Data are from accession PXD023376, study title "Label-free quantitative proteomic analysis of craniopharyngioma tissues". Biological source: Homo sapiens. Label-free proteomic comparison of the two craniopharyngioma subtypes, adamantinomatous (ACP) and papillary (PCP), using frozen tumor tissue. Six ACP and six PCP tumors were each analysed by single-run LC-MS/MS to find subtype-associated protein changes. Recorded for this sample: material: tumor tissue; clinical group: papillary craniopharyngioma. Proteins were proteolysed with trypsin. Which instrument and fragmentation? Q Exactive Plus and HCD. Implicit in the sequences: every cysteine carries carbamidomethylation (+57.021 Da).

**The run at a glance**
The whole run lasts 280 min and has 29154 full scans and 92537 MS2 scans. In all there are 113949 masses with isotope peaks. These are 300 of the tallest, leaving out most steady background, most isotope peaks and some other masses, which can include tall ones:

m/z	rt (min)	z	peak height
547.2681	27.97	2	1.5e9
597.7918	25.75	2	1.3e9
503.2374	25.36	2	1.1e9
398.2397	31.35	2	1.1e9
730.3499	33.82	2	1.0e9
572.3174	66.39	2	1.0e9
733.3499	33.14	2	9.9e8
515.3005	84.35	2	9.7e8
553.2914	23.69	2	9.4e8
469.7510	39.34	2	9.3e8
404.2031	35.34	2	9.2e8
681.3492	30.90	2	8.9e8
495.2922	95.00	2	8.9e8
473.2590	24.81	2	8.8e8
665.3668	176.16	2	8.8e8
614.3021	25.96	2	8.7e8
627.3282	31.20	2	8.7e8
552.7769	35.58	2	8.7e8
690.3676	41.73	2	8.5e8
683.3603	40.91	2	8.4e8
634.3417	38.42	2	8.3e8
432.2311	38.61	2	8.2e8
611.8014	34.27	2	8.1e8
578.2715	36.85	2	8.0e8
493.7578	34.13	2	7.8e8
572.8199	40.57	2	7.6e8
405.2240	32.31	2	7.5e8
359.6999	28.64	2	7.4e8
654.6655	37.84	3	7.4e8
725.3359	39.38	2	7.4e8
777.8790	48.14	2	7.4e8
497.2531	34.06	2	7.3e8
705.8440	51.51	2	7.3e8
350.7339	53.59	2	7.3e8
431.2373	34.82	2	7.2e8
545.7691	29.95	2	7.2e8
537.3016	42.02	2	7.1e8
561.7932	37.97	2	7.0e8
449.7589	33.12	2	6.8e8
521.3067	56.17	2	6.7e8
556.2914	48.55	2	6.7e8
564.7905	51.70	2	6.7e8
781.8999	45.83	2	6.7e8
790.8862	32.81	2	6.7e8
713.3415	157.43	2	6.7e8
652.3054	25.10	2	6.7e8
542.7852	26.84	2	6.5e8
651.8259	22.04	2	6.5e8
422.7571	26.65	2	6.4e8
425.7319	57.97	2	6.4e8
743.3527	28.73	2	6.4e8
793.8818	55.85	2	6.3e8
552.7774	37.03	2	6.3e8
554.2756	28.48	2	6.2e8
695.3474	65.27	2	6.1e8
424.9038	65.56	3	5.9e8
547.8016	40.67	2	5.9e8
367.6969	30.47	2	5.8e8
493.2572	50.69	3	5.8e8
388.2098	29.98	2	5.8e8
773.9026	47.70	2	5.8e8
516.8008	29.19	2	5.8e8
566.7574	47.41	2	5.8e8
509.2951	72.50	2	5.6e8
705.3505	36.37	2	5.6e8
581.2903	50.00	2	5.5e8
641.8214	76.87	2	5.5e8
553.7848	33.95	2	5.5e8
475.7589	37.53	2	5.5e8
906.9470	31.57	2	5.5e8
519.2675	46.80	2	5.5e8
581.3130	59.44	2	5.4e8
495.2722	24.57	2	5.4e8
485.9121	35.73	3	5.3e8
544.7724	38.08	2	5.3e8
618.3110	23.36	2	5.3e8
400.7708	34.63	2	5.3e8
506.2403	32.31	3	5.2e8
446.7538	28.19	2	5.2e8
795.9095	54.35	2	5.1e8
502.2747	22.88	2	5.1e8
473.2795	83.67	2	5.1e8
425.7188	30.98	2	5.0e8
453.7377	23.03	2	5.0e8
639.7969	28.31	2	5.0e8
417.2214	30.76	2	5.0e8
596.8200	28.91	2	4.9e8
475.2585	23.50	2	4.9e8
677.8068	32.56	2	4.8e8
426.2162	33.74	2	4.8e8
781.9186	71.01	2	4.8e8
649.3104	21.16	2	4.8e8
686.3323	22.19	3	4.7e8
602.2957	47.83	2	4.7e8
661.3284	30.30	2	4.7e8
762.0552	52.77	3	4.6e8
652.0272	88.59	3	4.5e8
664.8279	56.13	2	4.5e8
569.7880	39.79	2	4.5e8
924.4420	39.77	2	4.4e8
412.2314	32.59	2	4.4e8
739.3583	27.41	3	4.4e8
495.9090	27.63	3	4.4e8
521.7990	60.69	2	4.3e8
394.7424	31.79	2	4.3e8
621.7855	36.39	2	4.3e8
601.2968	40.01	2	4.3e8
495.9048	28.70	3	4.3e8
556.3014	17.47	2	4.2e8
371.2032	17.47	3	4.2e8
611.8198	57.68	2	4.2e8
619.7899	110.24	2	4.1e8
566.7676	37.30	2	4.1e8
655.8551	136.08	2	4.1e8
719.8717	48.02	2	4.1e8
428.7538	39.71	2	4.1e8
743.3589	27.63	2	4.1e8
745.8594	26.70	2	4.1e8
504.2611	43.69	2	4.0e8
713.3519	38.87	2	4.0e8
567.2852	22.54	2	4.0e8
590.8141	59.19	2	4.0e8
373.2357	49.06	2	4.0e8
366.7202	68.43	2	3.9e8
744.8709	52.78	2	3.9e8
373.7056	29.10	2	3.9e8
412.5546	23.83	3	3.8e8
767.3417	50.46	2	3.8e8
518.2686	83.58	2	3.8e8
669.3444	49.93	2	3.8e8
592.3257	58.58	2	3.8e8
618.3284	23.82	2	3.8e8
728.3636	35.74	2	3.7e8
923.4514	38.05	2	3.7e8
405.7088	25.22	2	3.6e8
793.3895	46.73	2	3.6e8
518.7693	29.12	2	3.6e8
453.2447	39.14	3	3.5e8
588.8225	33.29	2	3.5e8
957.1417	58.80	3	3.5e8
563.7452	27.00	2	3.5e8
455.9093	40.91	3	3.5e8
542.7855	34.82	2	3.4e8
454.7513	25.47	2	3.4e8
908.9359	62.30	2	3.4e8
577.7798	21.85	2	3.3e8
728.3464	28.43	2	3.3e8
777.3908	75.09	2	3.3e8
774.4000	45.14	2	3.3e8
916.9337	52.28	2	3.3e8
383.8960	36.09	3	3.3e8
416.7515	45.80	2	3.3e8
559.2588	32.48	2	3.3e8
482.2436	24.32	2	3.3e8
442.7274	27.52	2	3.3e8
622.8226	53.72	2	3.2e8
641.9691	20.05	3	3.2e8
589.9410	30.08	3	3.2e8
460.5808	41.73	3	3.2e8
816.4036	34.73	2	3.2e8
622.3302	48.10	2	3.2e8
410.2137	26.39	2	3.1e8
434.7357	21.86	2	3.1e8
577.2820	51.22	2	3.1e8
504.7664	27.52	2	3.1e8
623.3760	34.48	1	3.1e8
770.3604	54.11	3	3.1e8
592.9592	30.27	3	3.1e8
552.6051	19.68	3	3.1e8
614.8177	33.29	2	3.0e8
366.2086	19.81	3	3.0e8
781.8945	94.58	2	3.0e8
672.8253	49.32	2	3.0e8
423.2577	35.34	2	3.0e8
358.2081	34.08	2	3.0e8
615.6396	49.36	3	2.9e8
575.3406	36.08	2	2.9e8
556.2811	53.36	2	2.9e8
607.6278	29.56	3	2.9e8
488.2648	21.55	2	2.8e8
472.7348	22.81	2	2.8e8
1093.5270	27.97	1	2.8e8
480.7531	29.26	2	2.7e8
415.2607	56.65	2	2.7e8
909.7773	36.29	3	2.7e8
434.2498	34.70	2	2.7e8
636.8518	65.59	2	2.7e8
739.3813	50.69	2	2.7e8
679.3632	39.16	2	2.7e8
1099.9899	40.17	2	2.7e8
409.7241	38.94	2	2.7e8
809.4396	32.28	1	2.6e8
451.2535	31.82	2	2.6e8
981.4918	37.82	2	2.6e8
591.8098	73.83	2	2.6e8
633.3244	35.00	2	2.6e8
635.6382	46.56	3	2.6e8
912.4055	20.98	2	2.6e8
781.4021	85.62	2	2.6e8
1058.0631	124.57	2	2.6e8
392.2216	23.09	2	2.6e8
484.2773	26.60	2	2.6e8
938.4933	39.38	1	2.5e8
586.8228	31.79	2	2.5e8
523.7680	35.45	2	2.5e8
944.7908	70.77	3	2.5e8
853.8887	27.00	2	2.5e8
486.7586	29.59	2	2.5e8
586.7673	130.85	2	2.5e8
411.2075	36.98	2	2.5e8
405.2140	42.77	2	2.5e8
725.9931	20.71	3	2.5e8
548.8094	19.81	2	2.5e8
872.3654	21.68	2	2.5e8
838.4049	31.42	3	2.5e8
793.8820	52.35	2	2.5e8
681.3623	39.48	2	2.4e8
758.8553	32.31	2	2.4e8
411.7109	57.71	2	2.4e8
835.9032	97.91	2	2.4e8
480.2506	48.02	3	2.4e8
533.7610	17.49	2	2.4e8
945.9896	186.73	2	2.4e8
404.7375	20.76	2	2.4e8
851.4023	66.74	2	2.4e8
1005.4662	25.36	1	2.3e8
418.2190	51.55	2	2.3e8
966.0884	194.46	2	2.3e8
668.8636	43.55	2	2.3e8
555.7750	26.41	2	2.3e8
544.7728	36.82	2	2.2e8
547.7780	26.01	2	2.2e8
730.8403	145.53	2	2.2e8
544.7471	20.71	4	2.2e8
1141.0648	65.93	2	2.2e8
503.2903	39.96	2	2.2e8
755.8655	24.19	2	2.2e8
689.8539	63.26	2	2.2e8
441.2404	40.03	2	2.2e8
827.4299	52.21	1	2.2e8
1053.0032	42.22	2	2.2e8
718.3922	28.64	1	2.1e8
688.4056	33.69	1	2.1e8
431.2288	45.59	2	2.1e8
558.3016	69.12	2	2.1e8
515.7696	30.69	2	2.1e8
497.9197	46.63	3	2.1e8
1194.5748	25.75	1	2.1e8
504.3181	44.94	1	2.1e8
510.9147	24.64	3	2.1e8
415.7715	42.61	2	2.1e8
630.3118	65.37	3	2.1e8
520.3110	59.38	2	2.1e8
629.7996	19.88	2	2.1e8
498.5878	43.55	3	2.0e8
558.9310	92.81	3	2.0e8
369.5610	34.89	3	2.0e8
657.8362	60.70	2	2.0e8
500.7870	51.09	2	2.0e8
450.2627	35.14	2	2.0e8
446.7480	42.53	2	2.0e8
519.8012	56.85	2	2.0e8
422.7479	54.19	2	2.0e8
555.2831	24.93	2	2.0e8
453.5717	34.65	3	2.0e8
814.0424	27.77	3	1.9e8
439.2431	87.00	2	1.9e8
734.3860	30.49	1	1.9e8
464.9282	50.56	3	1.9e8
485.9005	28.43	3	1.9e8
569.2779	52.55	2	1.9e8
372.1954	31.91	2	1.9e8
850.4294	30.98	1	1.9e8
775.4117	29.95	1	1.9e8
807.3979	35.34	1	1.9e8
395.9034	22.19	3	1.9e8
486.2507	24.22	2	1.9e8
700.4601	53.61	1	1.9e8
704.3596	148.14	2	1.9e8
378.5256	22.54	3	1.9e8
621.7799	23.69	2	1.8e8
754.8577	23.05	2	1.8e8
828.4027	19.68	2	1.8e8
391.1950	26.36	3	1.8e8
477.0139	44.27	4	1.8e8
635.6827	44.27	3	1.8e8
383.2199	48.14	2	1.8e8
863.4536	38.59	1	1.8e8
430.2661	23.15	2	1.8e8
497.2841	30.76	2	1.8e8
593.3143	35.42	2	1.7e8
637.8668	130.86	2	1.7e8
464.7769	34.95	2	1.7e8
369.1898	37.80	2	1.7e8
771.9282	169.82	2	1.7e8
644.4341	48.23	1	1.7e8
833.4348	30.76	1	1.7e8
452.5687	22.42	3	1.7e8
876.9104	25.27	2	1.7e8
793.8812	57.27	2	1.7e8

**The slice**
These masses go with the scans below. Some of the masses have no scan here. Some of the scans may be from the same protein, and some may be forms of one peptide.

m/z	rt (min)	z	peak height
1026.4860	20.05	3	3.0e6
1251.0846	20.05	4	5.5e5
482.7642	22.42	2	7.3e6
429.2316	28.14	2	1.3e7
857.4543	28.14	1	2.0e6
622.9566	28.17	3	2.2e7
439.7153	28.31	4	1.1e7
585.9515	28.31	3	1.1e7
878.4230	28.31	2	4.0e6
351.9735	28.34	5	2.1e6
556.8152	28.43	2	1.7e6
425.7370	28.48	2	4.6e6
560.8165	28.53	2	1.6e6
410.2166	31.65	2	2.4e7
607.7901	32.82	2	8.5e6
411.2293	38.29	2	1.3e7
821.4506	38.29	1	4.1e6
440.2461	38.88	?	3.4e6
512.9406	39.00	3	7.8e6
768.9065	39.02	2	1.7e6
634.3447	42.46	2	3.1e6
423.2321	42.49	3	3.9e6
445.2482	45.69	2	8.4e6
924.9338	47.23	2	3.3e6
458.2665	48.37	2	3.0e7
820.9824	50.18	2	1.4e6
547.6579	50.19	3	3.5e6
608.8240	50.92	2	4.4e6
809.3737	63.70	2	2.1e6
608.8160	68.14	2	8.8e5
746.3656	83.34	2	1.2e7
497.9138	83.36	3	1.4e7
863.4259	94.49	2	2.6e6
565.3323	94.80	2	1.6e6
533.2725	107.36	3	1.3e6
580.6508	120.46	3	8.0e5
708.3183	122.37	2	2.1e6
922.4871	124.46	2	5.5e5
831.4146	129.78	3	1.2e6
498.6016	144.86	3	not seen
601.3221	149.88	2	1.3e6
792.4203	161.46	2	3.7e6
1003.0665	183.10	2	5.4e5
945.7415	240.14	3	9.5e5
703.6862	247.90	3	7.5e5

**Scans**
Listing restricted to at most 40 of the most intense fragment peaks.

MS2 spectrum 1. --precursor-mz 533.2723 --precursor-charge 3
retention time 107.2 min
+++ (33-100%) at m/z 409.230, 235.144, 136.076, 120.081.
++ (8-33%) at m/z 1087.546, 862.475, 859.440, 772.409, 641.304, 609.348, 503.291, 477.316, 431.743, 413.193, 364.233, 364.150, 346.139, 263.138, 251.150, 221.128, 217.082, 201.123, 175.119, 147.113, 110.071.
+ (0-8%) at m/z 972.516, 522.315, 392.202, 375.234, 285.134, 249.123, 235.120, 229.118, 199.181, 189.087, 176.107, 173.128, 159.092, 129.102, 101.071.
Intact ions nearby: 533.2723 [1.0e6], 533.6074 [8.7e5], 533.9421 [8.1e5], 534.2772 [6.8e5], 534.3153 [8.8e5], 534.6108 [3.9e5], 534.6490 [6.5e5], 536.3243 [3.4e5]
Possible peptides:
  YVFTDISYSIPHR [99%]
From: Small ribosomal subunit protein mS22 (MRPS22, P82650)
Peaks accounted for:
110.071 → H immonium
120.081 → F immonium
136.076 → Y immonium
173.128 → IS-CO internal
175.119 → y_1
189.087 → TD-CO internal
201.123 → IS internal
217.082 → TD internal
221.128 → FT-CO internal
229.118 → DI internal
235.120 → PH internal
235.144 → a_2
249.123 → FT internal
263.138 → b_2
346.139 → FTD-H2O internal
364.150 → FTD internal
409.230 → y_3
522.315 → y_4
609.348 → y_5
772.409 → y_6
859.440 → y_7
972.516 → y_8
1087.546 → y_9

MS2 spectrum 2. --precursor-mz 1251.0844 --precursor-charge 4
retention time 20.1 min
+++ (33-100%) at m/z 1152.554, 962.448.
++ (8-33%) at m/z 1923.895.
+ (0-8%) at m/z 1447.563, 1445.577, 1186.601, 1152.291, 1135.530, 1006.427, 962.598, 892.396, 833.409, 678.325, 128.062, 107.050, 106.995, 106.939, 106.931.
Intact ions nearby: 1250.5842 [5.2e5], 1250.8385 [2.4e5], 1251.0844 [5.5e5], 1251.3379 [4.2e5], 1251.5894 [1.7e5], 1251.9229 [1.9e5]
Possible peptides: unidentified

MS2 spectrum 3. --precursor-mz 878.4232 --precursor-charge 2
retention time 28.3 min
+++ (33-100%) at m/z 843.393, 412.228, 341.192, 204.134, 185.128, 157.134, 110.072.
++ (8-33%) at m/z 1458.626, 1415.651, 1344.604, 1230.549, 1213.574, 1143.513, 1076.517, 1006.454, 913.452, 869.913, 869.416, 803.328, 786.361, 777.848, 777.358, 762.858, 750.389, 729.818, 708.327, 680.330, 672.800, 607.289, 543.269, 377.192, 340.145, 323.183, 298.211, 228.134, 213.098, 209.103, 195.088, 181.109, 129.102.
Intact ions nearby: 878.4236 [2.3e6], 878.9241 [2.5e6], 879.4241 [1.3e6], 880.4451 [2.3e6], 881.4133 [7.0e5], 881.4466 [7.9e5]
Possible peptides:
  ALLNNSHYYHMAHGK [99%]
From: Dihydrolipoyl dehydrogenase, mitochondrial (DLD, P09622)
Peaks accounted for:
110.072 → H immonium
129.102 → y_1-H2O
157.134 → a_2
181.109 → AH-CO internal
185.128 → b_2
195.088 → HG internal
204.134 → y_2
209.103 → AH internal
228.134 → LN internal
298.211 → b_3
323.183 → y_3-H2O
340.145 → HMA internal
341.192 → y_3
412.228 → y_4
543.269 → y_5
607.289 → b_10^2
680.330 → y_6
708.327 → b_12^2
729.818 → y_12^2
750.389 → b_7
777.358 → y_13-H2O^2
777.848 → y_13-NH3^2
786.361 → y_13^2
843.393 → y_7
869.416 → precursor-H2O^2
869.913 → precursor-NH3^2
913.452 → b_8
1006.454 → y_8
1076.517 → b_9
1143.513 → y_9
1213.574 → b_10
1230.549 → y_10
1344.604 → b_11
1415.651 → b_12
1458.626 → y_12

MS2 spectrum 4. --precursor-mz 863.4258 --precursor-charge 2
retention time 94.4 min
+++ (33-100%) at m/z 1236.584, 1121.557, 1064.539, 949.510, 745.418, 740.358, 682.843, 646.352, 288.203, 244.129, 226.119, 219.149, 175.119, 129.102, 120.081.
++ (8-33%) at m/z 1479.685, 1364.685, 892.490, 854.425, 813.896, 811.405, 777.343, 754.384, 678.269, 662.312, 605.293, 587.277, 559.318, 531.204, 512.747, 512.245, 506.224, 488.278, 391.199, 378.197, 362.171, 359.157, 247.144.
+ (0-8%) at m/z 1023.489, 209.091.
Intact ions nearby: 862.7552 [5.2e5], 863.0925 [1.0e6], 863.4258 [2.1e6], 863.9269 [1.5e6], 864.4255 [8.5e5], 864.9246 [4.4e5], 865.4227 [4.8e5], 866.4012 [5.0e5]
Possible peptides:
  VFDKDGN(deam)GFVSAAELR [99%]
From: Calmodulin-like protein 3 (CALML3, P27482)
Peaks accounted for:
120.081 → F immonium
175.119 → y_1
219.149 → a_2
244.129 → DK internal
247.144 → b_2
288.203 → y_2
359.157 → DKD internal
362.171 → b_3
391.199 → FDK internal
488.278 → y_4
506.224 → FDKD internal
559.318 → y_5
587.277 → b_5-H2O
605.293 → b_5
646.352 → y_6
662.312 → b_6
682.843 → y_13^2
740.358 → y_14^2
745.418 → y_7
777.343 → b_7
813.896 → y_15^2
854.425 → precursor-H2O^2
892.490 → y_8
949.510 → y_9
1064.539 → y_10
1121.557 → y_11
1236.584 → y_12
1364.685 → y_13

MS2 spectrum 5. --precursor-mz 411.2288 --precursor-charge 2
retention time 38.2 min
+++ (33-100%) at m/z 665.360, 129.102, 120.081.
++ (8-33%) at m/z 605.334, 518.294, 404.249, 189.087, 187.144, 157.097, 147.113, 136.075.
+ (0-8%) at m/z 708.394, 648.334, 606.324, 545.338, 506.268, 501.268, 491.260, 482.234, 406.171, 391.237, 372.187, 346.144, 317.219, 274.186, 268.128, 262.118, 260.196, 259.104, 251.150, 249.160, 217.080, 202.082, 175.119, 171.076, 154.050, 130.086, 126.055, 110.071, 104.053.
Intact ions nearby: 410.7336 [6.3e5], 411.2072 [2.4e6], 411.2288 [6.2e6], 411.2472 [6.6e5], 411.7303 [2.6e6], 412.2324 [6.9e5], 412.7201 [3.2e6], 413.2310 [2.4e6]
Possible peptides:
  GVFNSGLK [99%]
From: Succinate--CoA ligase [GDP-forming] subunit beta, mitochondrial (SUCLG2, Q96I99)
Peaks accounted for:
120.081 → F immonium
129.102 → a_2
130.086 → y_1-NH3
147.113 → y_1
157.097 → b_2
202.082 → NS internal
259.104 → NSG internal
260.196 → y_2
262.118 → FN internal
317.219 → y_3
372.187 → NSGL internal
404.249 → y_4
406.171 → FNSG internal
501.268 → y_5-NH3
518.294 → y_5
648.334 → y_6-NH3
665.360 → y_6

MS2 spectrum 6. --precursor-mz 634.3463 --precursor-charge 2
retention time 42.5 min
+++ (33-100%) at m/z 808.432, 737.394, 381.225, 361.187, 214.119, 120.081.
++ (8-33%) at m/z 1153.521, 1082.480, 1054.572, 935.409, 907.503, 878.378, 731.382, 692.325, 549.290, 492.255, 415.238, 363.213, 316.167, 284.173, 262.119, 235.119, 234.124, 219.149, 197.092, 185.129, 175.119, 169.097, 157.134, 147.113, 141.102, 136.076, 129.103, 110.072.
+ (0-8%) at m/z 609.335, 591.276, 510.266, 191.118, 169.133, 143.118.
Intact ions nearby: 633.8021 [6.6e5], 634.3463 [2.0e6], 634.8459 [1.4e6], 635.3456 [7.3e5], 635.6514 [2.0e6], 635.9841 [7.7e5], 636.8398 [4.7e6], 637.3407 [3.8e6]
Possible peptides:
  VNFVAGAVEPHK [99%]
From: V-type proton ATPase 116 kDa subunit a 3 (TCIRG1, Q13488)
Peaks accounted for:
110.072 → H immonium
120.081 → F immonium
129.103 → y_1-H2O
147.113 → y_1
197.092 → b_2-NH3
214.119 → b_2
234.124 → NF-CO internal
235.119 → PH internal
262.119 → NF internal
284.173 → y_2
361.187 → b_3
363.213 → y_3-H2O
381.225 → y_3
492.255 → y_4-H2O
510.266 → y_4
609.335 → y_5
737.394 → y_7
808.432 → y_8
907.503 → y_9
1054.572 → y_10

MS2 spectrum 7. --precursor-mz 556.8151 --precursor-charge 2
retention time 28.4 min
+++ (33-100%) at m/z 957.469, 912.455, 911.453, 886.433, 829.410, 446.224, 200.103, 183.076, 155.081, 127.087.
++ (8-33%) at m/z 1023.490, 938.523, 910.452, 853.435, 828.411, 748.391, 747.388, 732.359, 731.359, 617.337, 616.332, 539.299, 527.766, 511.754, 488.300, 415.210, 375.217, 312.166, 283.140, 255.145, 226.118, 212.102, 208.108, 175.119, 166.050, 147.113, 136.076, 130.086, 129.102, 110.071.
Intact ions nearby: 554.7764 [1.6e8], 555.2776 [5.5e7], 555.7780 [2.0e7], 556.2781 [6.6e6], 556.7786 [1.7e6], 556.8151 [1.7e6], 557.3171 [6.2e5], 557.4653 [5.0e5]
Possible peptides:
  VRGPPVSCIK [60%]
  something unlisted [40%]
From: Lactotransferrin (LTF, P02788), if the peptide is right
Peaks accounted for:
129.102 → y_1-H2O
130.086 → y_1-NH3
147.113 → y_1
853.435 → b_8

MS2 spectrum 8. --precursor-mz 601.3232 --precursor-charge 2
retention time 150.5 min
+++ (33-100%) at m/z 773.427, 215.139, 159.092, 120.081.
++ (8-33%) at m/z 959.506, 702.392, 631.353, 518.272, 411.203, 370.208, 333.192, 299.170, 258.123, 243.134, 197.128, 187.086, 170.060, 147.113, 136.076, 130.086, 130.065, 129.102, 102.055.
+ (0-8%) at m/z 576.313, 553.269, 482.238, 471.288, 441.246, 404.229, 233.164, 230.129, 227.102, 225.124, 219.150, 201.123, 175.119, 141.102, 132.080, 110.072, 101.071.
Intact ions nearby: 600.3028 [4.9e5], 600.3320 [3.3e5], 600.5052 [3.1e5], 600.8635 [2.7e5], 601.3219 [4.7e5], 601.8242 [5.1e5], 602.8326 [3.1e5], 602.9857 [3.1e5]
Possible peptides:
  ELWAALNAWK [99%]
From: Grancalcin (GCA, P28676)
Peaks accounted for:
102.055 → a_1
129.102 → y_1-H2O
130.086 → y_1-NH3
147.113 → y_1
159.092 → W immonium
215.139 → a_2
225.124 → b_2-H2O
230.129 → WA-CO internal
243.134 → b_2
258.123 → WA internal
299.170 → ALN internal
333.192 → y_2
370.208 → AALN internal
404.229 → y_3
411.203 → b_3-H2O
482.238 → b_4-H2O
518.272 → y_4
631.353 → y_5
702.392 → y_6
773.427 → y_7
959.506 → y_8

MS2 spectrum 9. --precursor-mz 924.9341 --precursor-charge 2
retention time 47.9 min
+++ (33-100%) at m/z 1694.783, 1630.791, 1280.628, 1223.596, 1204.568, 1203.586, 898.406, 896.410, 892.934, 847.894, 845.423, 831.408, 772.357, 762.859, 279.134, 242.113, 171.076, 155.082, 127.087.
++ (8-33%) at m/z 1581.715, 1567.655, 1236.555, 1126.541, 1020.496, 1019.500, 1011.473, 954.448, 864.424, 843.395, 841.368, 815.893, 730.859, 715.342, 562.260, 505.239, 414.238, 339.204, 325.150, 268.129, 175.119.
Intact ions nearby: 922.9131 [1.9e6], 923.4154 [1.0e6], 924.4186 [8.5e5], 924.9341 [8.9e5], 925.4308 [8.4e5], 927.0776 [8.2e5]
Possible peptides: no confident match

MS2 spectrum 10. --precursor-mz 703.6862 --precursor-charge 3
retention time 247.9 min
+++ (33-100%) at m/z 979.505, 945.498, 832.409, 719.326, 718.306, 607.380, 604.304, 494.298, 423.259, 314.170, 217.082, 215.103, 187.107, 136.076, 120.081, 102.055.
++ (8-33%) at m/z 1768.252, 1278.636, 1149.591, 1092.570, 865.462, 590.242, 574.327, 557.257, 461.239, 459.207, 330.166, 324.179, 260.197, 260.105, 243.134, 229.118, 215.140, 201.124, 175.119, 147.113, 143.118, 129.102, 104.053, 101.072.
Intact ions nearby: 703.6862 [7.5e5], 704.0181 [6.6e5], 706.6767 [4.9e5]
Possible peptides:
  TDLEMQIEGLNEELAYLK [99%]
From: Keratin, type I cytoskeletal 15 (KRT15, P19012) (or a close relative)
Peaks accounted for:
101.072 → Q immonium
102.055 → E immonium
104.053 → M immonium
129.102 → y_1-H2O
136.076 → Y immonium
147.113 → y_1
217.082 → b_2
260.197 → y_2
314.170 → ELA internal
330.166 → b_3
423.259 → y_3
459.207 → b_4
494.298 → y_4
590.242 → b_5
607.380 → y_5
718.306 → b_6
865.462 → y_7
979.505 → y_8
1278.636 → y_11

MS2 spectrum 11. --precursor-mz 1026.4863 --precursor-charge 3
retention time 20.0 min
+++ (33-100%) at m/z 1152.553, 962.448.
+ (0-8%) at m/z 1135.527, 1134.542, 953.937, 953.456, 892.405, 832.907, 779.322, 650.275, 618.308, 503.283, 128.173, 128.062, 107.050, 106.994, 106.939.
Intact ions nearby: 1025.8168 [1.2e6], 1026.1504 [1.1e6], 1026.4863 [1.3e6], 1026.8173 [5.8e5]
Possible peptides: not identified

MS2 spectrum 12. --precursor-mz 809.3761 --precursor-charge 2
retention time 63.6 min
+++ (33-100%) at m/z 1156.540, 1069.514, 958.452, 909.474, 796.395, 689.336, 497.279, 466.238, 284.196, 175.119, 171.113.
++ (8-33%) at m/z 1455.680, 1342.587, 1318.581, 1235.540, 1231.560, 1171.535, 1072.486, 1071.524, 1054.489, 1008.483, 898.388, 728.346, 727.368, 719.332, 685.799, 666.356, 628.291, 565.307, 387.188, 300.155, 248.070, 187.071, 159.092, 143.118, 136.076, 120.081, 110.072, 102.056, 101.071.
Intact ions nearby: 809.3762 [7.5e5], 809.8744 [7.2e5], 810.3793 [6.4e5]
Possible peptides: unknown

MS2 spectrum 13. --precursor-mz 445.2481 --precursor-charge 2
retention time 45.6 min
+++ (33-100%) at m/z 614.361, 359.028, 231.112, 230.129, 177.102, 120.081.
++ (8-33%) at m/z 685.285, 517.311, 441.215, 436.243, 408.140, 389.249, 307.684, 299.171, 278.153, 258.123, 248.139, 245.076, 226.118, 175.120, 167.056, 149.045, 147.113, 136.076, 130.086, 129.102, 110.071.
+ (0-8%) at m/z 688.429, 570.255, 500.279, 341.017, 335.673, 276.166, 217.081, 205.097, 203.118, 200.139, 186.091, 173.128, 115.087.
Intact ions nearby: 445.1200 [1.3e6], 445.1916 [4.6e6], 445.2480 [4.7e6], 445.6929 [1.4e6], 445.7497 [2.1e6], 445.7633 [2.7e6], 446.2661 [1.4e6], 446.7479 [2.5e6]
Possible peptides:
  QFPQLTR [99%]
From: NADH dehydrogenase [ubiquinone] 1 beta subcomplex subunit 2, mitochondrial (NDUFB2, O95178)
Peaks accounted for:
120.081 → F immonium
175.120 → y_1
226.118 → PQ internal
248.139 → a_2
258.123 → b_2-H2O
276.166 → y_2
299.171 → y_5-NH3^2
307.684 → y_5^2
389.249 → y_3
436.243 → precursor-H2O^2
500.279 → y_4-NH3
517.311 → y_4
614.361 → y_5

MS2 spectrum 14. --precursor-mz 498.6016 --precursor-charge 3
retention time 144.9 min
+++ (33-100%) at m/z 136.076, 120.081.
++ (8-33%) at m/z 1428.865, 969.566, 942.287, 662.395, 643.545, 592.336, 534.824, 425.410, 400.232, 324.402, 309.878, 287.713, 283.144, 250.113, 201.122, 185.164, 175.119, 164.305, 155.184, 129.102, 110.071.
Possible peptides:
  YFDVGLHNFLIR [99%]
From: Protein-cysteine N-palmitoyltransferase HHAT (HHAT, Q5VTY9)
Peaks accounted for:
110.071 → H immonium
120.081 → F immonium
136.076 → Y immonium
175.119 → y_1
283.144 → a_2
400.232 → y_6^2
534.824 → y_9^2
592.336 → y_10^2
662.395 → y_5
969.566 → y_8

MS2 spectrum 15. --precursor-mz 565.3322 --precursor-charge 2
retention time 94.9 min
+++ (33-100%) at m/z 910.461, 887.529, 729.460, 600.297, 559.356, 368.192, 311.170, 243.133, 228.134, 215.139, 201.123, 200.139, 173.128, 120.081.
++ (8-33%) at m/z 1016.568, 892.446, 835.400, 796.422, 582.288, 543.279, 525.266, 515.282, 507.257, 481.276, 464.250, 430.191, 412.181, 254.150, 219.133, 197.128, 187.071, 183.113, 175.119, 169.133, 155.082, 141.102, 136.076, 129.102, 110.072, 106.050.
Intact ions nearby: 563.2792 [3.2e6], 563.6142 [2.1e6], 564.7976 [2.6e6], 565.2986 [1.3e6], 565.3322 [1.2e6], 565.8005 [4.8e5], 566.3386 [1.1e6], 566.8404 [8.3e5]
Possible peptides:
  LEGTGLALSLR [99%]
From: Laminin subunit gamma-3 (LAMC3, Q9Y6N6)
Peaks accounted for:
175.119 → y_1
215.139 → a_2
243.133 → b_2
559.356 → y_5
729.460 → y_7
887.529 → y_9
1016.568 → y_10

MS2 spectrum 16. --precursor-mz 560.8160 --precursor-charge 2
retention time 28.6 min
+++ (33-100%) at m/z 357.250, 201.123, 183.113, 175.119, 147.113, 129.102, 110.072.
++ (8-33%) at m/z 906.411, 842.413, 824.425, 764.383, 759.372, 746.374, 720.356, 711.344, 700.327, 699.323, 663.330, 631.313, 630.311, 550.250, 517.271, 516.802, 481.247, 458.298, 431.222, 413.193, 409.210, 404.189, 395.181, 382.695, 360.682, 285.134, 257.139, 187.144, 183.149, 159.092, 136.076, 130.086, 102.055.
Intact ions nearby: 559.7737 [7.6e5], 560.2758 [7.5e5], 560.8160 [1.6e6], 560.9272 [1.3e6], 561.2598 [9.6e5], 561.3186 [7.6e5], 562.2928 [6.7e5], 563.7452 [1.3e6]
Possible peptides:
  HFQHLTPIK [99%]
From: DNA damage-binding protein 2 (DDB2, Q92466)
Peaks accounted for:
110.072 → H immonium
129.102 → y_1-H2O
130.086 → y_1-NH3
147.113 → y_1
257.139 → a_2
285.134 → b_2
357.250 → y_3
382.695 → b_6^2
395.181 → b_3-H2O
413.193 → b_3
431.222 → b_7^2
458.298 → y_4
550.250 → b_4
663.330 → b_5
746.374 → b_6-H2O
764.383 → b_6
Another precursor seems to contribute: ITM(ox)QNLNDR, 2+, precursor 560.77. Ions: y_1 175.119, y_3 404.189, y_4 517.271, y_5 631.313, y_6 759.372, y_7 906.411

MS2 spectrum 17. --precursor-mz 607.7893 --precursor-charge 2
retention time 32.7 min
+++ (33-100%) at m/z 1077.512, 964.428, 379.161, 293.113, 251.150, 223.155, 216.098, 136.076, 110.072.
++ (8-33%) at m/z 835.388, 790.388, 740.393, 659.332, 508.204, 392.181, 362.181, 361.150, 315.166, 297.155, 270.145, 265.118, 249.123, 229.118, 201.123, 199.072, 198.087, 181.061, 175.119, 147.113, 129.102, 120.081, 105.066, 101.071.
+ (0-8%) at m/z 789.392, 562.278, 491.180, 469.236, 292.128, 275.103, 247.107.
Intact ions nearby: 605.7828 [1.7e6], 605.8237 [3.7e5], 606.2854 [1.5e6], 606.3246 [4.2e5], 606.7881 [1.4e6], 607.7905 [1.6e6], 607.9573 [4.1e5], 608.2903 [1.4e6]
Possible peptides:
  HLESWCVQR [99%]
From: NADH dehydrogenase [ubiquinone] 1 beta subcomplex subunit 9 (NDUFB9, Q9Y6M9)
Peaks accounted for:
101.071 → Q immonium
110.072 → H immonium
175.119 → y_1
223.155 → a_2
251.150 → b_2
362.181 → b_3-H2O
562.278 → y_4
835.388 → y_6
964.428 → y_7
1077.512 → y_8

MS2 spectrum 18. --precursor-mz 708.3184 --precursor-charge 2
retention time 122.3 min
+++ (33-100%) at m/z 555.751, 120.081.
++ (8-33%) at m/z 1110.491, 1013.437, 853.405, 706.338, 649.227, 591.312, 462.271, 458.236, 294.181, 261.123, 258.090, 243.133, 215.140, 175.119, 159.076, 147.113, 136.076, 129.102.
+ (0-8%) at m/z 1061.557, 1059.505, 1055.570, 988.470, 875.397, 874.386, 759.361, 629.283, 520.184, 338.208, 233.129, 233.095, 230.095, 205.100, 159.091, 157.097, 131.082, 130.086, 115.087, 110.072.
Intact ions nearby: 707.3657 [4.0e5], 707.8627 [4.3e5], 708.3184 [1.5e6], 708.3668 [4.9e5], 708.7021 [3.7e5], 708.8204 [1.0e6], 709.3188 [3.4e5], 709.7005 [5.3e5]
Possible peptides:
  SAFPCFDEPAFK [99%]
From: Leucyl-cystinyl aminopeptidase (LNPEP, Q9UIQ6)
Peaks accounted for:
120.081 → F immonium
129.102 → y_1-H2O
130.086 → y_1-NH3
131.082 → a_2
147.113 → y_1
159.076 → b_2
230.095 → PC-CO internal
258.090 → PC internal
294.181 → y_2
462.271 → y_4
520.184 → PCFD internal
555.751 → y_9^2
591.312 → y_5
629.283 → y_10^2
649.227 → PCFDE internal
706.338 → y_6
853.405 → y_7
1013.437 → y_8
1110.491 → y_9

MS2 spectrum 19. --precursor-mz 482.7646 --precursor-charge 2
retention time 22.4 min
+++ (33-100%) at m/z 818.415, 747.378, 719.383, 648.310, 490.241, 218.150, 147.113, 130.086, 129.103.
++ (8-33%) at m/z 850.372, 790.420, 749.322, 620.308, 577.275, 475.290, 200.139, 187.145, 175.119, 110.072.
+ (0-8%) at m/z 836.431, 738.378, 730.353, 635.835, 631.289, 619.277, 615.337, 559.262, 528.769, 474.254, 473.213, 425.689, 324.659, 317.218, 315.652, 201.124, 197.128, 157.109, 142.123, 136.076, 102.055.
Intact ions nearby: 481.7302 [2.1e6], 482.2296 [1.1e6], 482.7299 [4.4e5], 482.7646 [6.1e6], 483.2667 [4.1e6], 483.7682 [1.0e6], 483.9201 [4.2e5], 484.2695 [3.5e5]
Possible peptides:
  RAFDSAVAK [99%]
From: MICOS complex subunit MIC60 (IMMT, Q16891)
Peaks accounted for:
129.103 → y_1-H2O
130.086 → y_1-NH3
147.113 → y_1
200.139 → y_2-H2O
201.124 → y_2-NH3
218.150 → y_2
315.652 → b_6-H2O^2
317.218 → y_3
324.659 → b_6^2
473.213 → b_4-NH3
474.254 → precursor-NH3^2
475.290 → y_5
490.241 → b_4
559.262 → b_5-H2O
577.275 → b_5
631.289 → b_6-NH3
648.310 → b_6
719.383 → a_7
730.353 → b_7-NH3
747.378 → b_7
790.420 → a_8
818.415 → b_8

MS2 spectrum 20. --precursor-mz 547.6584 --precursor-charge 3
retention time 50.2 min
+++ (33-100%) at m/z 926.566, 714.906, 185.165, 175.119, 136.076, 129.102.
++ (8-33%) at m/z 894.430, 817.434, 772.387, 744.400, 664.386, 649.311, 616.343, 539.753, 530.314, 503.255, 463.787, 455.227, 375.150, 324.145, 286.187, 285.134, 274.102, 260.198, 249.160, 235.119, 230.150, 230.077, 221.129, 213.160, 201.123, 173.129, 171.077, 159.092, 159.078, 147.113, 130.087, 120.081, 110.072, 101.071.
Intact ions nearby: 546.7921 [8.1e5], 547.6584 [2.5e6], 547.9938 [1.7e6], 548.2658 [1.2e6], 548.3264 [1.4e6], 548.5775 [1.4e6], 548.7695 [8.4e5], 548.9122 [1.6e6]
Possible peptides:
  VITGDTKPTAGQVLLK [90%]
From: ABC-type organic anion transporter ABCA8 (ABCA8, O94911)
Peaks accounted for:
101.071 → Q immonium
129.102 → y_1-H2O
130.087 → y_1-NH3
147.113 → y_1
185.165 → a_2
213.160 → b_2
260.198 → y_2
274.102 → TGD internal
375.150 → TGDT internal
455.227 → PTAGQ internal
463.787 → y_9^2
664.386 → y_13^2
714.906 → y_14^2
926.566 → y_9

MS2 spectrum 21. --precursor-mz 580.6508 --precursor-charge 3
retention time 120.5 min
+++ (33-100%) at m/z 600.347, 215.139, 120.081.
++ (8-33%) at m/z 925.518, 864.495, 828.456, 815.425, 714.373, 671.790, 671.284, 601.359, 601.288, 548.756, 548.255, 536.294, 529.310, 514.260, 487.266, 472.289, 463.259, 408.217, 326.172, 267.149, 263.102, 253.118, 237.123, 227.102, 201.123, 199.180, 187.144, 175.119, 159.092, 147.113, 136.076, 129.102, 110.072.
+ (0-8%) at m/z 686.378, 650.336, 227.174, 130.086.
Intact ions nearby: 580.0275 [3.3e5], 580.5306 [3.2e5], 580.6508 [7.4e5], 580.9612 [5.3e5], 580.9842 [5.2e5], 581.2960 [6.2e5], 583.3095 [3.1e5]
Possible peptides:
  RELDSITPEVLPGWK [99%]
From: MICOS complex subunit MIC60 (IMMT, Q16891)
Peaks accounted for:
129.102 → y_1-H2O
130.086 → y_1-NH3
147.113 → y_1
159.092 → W immonium
326.172 → PEV internal
408.217 → b_7^2
463.259 → y_8^2
487.266 → y_4
514.260 → b_4
600.347 → y_5
601.288 → b_5
686.378 → a_6
714.373 → b_6
815.425 → b_7
828.456 → y_7
925.518 → y_8
Another precursor seems to contribute: REHINLGCDMDFDIAGPSIR, 4+, precursor 579.78. Ions: y_1 175.119, y_4 472.289, y_5 529.310, b_4 536.294, b_5 650.336

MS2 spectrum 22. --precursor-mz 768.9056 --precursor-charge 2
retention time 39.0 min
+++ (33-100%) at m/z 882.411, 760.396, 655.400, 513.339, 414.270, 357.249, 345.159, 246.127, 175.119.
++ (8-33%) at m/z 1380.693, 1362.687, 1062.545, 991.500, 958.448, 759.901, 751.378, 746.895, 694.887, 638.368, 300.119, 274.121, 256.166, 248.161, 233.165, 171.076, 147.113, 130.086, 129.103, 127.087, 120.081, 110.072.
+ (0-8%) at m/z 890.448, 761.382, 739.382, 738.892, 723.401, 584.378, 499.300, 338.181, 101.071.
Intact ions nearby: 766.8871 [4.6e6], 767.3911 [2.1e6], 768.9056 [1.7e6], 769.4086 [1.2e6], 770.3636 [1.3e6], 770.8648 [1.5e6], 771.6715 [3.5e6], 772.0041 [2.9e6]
Possible peptides:
  CLALATHDNPLRR [90%]
From: Sarcoplasmic/endoplasmic reticulum calcium ATPase 2 (ATP2A2, P16615)
Peaks accounted for:
110.072 → H immonium
175.119 → y_1
246.127 → a_2
256.166 → ALA internal
274.121 → b_2
345.159 → b_3
638.368 → y_5-NH3
655.400 → y_5
759.901 → precursor-H2O^2
760.396 → precursor-NH3^2
882.411 → b_8
991.500 → y_8-NH3
1062.545 → y_9-NH3
1362.687 → b_12

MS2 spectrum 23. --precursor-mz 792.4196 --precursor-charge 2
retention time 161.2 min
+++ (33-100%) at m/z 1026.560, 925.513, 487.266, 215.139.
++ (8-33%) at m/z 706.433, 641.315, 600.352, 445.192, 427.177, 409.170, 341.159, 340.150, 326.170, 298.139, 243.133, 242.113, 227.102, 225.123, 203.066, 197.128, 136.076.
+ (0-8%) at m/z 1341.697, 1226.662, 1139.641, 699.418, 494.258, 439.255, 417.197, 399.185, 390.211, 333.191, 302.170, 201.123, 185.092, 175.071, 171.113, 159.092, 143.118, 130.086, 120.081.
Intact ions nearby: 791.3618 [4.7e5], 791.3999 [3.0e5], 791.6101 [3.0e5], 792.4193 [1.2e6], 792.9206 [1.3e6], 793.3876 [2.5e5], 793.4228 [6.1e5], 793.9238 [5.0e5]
Compared with scan 21, the neutral mass is about 156.11 Da lighter. Shared peaks include that scan's y_4, y_5 and y_8. Moved by the same mass: scan 21's b_5 to 445.192 (b_4 here).
Possible peptides:
  ELDSITPEVLPGWK [99%]
From: MICOS complex subunit MIC60 (IMMT, Q16891)
Peaks accounted for:
130.086 → y_1-NH3
159.092 → W immonium
175.071 → DS-CO internal
201.123 → SI internal
203.066 → DS internal
215.139 → a_2
225.123 → b_2-H2O
227.102 → PE internal
243.133 → b_2
302.170 → SIT internal
326.170 → PEV internal
333.191 → y_2
340.150 → b_3-H2O
341.159 → PGW internal
390.211 → y_3
417.197 → a_4
427.177 → b_4-H2O
439.255 → PEVL internal
445.192 → b_4
487.266 → y_4
600.352 → y_5
641.315 → b_6-H2O
699.418 → y_6
925.513 → y_8
1026.560 → y_9
1139.641 → y_10
1341.697 → y_12

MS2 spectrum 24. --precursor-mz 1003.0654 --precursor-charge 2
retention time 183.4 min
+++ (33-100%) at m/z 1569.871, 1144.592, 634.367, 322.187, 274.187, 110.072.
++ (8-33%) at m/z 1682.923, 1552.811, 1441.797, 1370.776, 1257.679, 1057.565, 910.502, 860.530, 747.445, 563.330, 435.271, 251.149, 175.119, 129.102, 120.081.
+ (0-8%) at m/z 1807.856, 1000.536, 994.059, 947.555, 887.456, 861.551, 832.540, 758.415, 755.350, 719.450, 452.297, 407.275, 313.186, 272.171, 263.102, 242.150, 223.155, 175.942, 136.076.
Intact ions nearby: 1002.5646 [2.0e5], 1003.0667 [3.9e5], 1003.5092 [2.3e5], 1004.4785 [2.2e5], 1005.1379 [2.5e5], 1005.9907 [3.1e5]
Possible peptides:
  LQAKRDPSPVSGPVHLFR picked at isotope +1 [40%]
  something unlisted [60%]
From: N-acetylglucosamine-1-phosphotransferase subunit gamma (GNPTG, Q9UJJ9), if the peptide is right
Peaks accounted for:
110.072 → H immonium
120.081 → F immonium
175.119 → y_1
242.150 → b_2
313.186 → b_3
322.187 → y_2
435.271 → y_3
1552.811 → b_15-NH3
1682.923 → b_16

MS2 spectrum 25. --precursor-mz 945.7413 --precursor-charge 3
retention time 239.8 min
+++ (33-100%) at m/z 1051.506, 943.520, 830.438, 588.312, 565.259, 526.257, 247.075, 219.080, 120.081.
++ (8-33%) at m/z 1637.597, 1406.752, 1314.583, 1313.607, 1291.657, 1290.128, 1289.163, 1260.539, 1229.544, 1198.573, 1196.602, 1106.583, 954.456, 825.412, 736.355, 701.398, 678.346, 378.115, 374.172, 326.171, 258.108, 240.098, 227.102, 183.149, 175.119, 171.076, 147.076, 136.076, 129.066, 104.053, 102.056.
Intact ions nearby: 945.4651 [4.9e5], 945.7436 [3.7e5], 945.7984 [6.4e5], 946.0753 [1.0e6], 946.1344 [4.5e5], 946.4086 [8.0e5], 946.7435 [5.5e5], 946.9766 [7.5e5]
Possible peptides:
  DMMSEIDRDGN(deam)GTVDFPEFLGMMAR [75%]
  something unlisted [25%]
From: Calmodulin-like protein 3 (CALML3, P27482), if the peptide is right
Peaks accounted for:
102.056 → E immonium
104.053 → M immonium
120.081 → F immonium
175.119 → y_1
219.080 → a_2
227.102 → PE internal
247.075 → b_2
374.172 → FPE internal
378.115 → b_3
526.257 → y_9^2
565.259 → y_5
678.346 → y_6
825.412 → y_7
954.456 → y_8
1051.506 → y_9
1198.573 → y_10
1229.544 → y_22^2
1313.607 → y_11

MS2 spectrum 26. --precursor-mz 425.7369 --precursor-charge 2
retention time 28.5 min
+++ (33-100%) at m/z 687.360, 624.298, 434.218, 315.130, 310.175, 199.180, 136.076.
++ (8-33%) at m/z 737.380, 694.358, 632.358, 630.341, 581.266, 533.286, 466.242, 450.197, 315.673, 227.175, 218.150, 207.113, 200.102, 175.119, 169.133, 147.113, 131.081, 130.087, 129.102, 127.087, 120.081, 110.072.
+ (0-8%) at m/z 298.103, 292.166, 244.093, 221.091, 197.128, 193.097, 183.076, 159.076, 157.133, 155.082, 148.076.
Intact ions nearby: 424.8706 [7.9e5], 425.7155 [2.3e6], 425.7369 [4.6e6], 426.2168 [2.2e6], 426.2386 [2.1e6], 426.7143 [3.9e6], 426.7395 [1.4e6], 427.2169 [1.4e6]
Possible peptides:
  LIAQDYK [40%]
  LLAQDYK [20%]
  something unlisted [40%]
I/L variants: identical fragment masses.
From: Golgi apparatus protein 1 (GLG1, Q92896) (or a close relative), if the peptide is right
Fragments explained for the first candidate:
129.102 → y_1-H2O
130.087 → y_1-NH3
136.076 → Y immonium
147.113 → y_1
199.180 → a_2
200.102 → AQ internal
227.175 → b_2
244.093 → QD internal
292.166 → y_2-H2O
310.175 → y_2
315.130 → AQD internal
624.298 → y_5
737.380 → y_6
Another precursor seems to contribute: YGPVMQR, 2+, precursor 425.72. Ions: y_1 175.119, b_2 221.091, y_3 434.218, y_4 533.286, y_5 630.341, y_6 687.360

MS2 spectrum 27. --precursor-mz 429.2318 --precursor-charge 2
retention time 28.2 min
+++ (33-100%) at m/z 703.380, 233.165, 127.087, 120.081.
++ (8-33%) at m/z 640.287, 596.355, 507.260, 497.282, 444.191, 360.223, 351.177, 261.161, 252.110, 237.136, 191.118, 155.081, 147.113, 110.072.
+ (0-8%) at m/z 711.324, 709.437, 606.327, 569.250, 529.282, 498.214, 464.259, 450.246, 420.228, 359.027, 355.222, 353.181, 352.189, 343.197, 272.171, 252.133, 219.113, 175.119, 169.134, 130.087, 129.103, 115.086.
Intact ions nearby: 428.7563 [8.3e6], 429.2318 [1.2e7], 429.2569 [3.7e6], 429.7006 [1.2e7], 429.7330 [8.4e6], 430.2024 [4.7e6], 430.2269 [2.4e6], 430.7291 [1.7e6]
Possible peptides:
  GPPVSCIK [98%]
From: Lactotransferrin (LTF, P02788)
Peaks accounted for:
127.087 → a_2
129.103 → y_1-H2O
130.087 → y_1-NH3
147.113 → y_1
155.081 → b_2
252.133 → b_3
352.189 → y_6^2
420.228 → y_3
444.191 → PVSC internal
507.260 → y_4
606.327 → y_5
703.380 → y_6
Another precursor seems to contribute: FLVHNVK, 2+, precursor 428.76. Ions: b_2 261.161, y_3 360.223, y_4 497.282, y_5 596.355, y_6 709.437

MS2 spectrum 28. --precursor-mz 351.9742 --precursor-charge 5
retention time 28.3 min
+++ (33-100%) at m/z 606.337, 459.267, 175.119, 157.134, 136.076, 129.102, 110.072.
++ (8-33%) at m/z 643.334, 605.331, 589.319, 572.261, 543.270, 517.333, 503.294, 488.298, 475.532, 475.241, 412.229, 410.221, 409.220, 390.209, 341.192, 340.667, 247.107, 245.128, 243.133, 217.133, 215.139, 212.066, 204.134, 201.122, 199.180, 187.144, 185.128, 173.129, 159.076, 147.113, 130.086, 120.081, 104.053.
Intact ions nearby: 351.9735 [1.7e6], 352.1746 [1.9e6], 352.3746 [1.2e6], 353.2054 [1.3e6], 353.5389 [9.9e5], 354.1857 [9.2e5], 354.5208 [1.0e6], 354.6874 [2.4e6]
Same neutral mass as scan 3, at another charge and at about the same time. Recurring here: that scan's b_2, y_2, y_3, y_4 and y_5.
Possible peptides:
  ALLNNSHYYHMAHGK [99%]
From: Dihydrolipoyl dehydrogenase, mitochondrial (DLD, P09622)
Peaks accounted for:
104.053 → M immonium
110.072 → H immonium
129.102 → y_1-H2O
130.086 → y_1-NH3
136.076 → Y immonium
147.113 → y_1
157.134 → a_2
185.128 → b_2
204.134 → y_2
340.667 → y_6^2
341.192 → y_3
412.229 → y_4
543.270 → y_5
572.261 → y_9^2

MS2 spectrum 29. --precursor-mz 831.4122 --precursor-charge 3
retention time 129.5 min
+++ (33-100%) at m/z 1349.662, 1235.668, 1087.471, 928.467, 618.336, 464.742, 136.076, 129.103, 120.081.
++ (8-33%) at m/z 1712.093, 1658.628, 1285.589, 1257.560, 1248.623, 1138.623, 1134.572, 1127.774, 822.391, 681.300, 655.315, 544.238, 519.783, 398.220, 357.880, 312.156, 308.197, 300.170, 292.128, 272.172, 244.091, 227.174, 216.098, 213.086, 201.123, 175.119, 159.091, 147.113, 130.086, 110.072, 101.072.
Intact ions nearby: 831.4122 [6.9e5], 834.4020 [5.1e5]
Possible peptides:
  FHLQETSEDVAPPLPPFHFQR [90%]
From: Laminin subunit gamma-3 (LAMC3, Q9Y6N6)
Peaks accounted for:
101.072 → Q immonium
110.072 → H immonium
120.081 → F immonium
175.119 → y_1
308.197 → PPL internal
398.220 → b_3
464.742 → y_7^2
544.238 → b_9^2
618.336 → y_10^2
655.315 → b_5
822.391 → b_15-H2O^2
928.467 → y_7
1087.471 → b_9
1138.623 → y_9
1235.668 → y_10
1257.560 → b_11

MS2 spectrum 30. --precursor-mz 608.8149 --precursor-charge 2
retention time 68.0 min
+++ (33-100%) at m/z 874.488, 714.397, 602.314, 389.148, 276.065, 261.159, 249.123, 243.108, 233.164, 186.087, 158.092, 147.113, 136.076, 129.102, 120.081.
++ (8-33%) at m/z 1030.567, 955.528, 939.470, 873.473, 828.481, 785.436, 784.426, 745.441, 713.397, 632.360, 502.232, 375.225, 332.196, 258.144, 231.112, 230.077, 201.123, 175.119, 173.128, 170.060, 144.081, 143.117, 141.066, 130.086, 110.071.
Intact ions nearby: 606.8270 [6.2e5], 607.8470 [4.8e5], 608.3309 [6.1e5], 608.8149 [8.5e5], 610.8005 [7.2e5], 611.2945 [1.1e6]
Possible peptides:
  CDILIPAASEK [99%]
From: Glutamate dehydrogenase 1, mitochondrial (GLUD1, P00367)
Peaks accounted for:
129.102 → y_1-H2O
130.086 → y_1-NH3
147.113 → y_1
258.144 → y_2-H2O
276.065 → b_2
389.148 → b_3
502.232 → b_4
602.314 → y_6
828.481 → y_8

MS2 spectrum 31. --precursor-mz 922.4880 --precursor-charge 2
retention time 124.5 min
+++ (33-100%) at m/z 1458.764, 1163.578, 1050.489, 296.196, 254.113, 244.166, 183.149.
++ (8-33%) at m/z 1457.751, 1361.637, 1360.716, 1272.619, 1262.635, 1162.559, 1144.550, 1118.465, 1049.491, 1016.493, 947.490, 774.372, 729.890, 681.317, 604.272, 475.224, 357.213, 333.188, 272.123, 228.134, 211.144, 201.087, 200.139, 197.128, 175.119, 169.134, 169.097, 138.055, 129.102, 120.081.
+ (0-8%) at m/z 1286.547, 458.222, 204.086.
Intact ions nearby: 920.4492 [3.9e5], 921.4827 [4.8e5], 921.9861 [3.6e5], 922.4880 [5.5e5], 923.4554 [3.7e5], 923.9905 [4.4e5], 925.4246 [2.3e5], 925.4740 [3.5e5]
Possible peptides: no peptide assigned

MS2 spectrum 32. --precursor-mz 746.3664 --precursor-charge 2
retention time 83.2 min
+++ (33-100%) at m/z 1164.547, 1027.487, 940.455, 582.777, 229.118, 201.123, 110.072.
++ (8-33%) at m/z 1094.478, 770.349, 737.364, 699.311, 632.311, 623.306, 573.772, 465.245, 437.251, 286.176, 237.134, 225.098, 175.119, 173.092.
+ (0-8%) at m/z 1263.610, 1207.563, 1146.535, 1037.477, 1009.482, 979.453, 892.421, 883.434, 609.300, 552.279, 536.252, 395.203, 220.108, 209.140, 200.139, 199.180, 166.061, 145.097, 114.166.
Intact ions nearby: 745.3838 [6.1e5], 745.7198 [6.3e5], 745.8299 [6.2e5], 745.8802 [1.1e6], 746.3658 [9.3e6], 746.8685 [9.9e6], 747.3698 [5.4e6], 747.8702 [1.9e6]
Possible peptides:
  DIVHSGLAYTMER [99%]
From: Glutamate dehydrogenase 1, mitochondrial (GLUD1, P00367)
Peaks accounted for:
110.072 → H immonium
175.119 → y_1
201.123 → a_2
209.140 → VH-CO internal
225.098 → HS internal
229.118 → b_2
237.134 → VH internal
395.203 → HSGL internal
437.251 → a_4
465.245 → b_4
536.252 → y_4
552.279 → b_5
573.772 → y_10-H2O^2
582.777 → y_10^2
609.300 → b_6
623.306 → y_11-H2O^2
632.311 → y_11^2
699.311 → y_5
737.364 → precursor-H2O^2
770.349 → y_6
883.434 → y_7
940.455 → y_8
1009.482 → y_9-H2O
1027.487 → y_9
1146.535 → y_10-H2O
1164.547 → y_10
1263.610 → y_11

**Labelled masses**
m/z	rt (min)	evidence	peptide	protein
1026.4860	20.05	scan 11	unknown	-
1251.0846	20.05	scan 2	unknown	-
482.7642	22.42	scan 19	RAFDSAVAK	IMMT
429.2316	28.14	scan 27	GPPVSCIK	LTF
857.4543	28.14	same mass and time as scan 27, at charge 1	GPPVSCIK	LTF
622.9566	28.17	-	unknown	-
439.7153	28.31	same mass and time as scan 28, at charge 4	ALLNNSHYYHMAHGK	DLD
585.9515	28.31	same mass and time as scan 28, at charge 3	ALLNNSHYYHMAHGK	DLD
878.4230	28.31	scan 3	ALLNNSHYYHMAHGK	DLD
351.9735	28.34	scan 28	ALLNNSHYYHMAHGK	DLD
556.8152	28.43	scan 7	VRGPPVSCIK (uncertain)	LTF, if the peptide is right
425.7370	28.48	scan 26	LIAQDYK (only a guess)	GLG1 (or a close relative), if the peptide is right
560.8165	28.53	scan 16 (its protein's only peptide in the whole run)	HFQHLTPIK	DDB2 (rests on one peptide)
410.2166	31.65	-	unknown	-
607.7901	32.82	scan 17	HLESWCVQR	NDUFB9
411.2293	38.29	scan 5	GVFNSGLK	SUCLG2
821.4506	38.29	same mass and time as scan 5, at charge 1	GVFNSGLK	SUCLG2
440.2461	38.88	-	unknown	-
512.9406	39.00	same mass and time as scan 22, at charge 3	CLALATHDNPLRR	ATP2A2
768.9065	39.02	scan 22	CLALATHDNPLRR	ATP2A2
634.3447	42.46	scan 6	VNFVAGAVEPHK	TCIRG1
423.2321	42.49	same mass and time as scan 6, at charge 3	VNFVAGAVEPHK	TCIRG1
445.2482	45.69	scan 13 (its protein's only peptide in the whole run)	QFPQLTR	NDUFB2 (rests on one peptide)
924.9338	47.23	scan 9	unknown	-
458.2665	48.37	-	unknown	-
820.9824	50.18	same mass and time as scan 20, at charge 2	VITGDTKPTAGQVLLK	ABCA8
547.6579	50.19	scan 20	VITGDTKPTAGQVLLK	ABCA8
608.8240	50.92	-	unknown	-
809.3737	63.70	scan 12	unknown	-
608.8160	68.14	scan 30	CDILIPAASEK	GLUD1
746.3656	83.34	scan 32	DIVHSGLAYTMER	GLUD1
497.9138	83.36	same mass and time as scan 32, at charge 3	DIVHSGLAYTMER	GLUD1
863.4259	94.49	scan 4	VFDKDGN(deam)GFVSAAELR	CALML3
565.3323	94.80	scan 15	LEGTGLALSLR	LAMC3
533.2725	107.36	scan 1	YVFTDISYSIPHR	MRPS22
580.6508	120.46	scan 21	RELDSITPEVLPGWK	IMMT
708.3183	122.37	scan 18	SAFPCFDEPAFK	LNPEP
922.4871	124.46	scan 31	unknown	-
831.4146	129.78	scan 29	FHLQETSEDVAPPLPPFHFQR	LAMC3
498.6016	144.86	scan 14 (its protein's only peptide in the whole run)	YFDVGLHNFLIR	HHAT (rests on one peptide)
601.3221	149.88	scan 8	ELWAALNAWK	GCA
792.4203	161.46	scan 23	ELDSITPEVLPGWK	IMMT
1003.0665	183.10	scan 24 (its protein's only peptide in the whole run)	LQAKRDPSPVSGPVHLFR picked at isotope +1 (only a guess)	GNPTG, if the peptide is right (rests on one peptide)
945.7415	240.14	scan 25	DMMSEIDRDGN(deam)GTVDFPEFLGMMAR (uncertain)	CALML3, if the peptide is right
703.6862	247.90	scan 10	TDLEMQIEGLNEELAYLK	KRT15 (or a close relative)

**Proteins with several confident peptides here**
- Scans 15 and 29: 2 peptides of Laminin subunit gamma-3 (LAMC3, Q9Y6N6). These scans cover residues 577-587 and 607-627 of its 1575 residues.
- Scans 19, 21 and 23: 3 peptides of MICOS complex subunit MIC60 (IMMT, Q16891). These scans cover residues 371-385 and 443-451 of its 758 residues.
- Scans 30 and 32: 2 peptides of Glutamate dehydrogenase 1, mitochondrial (GLUD1, P00367). These scans cover residues 376-386 and 504-516 of its 558 residues.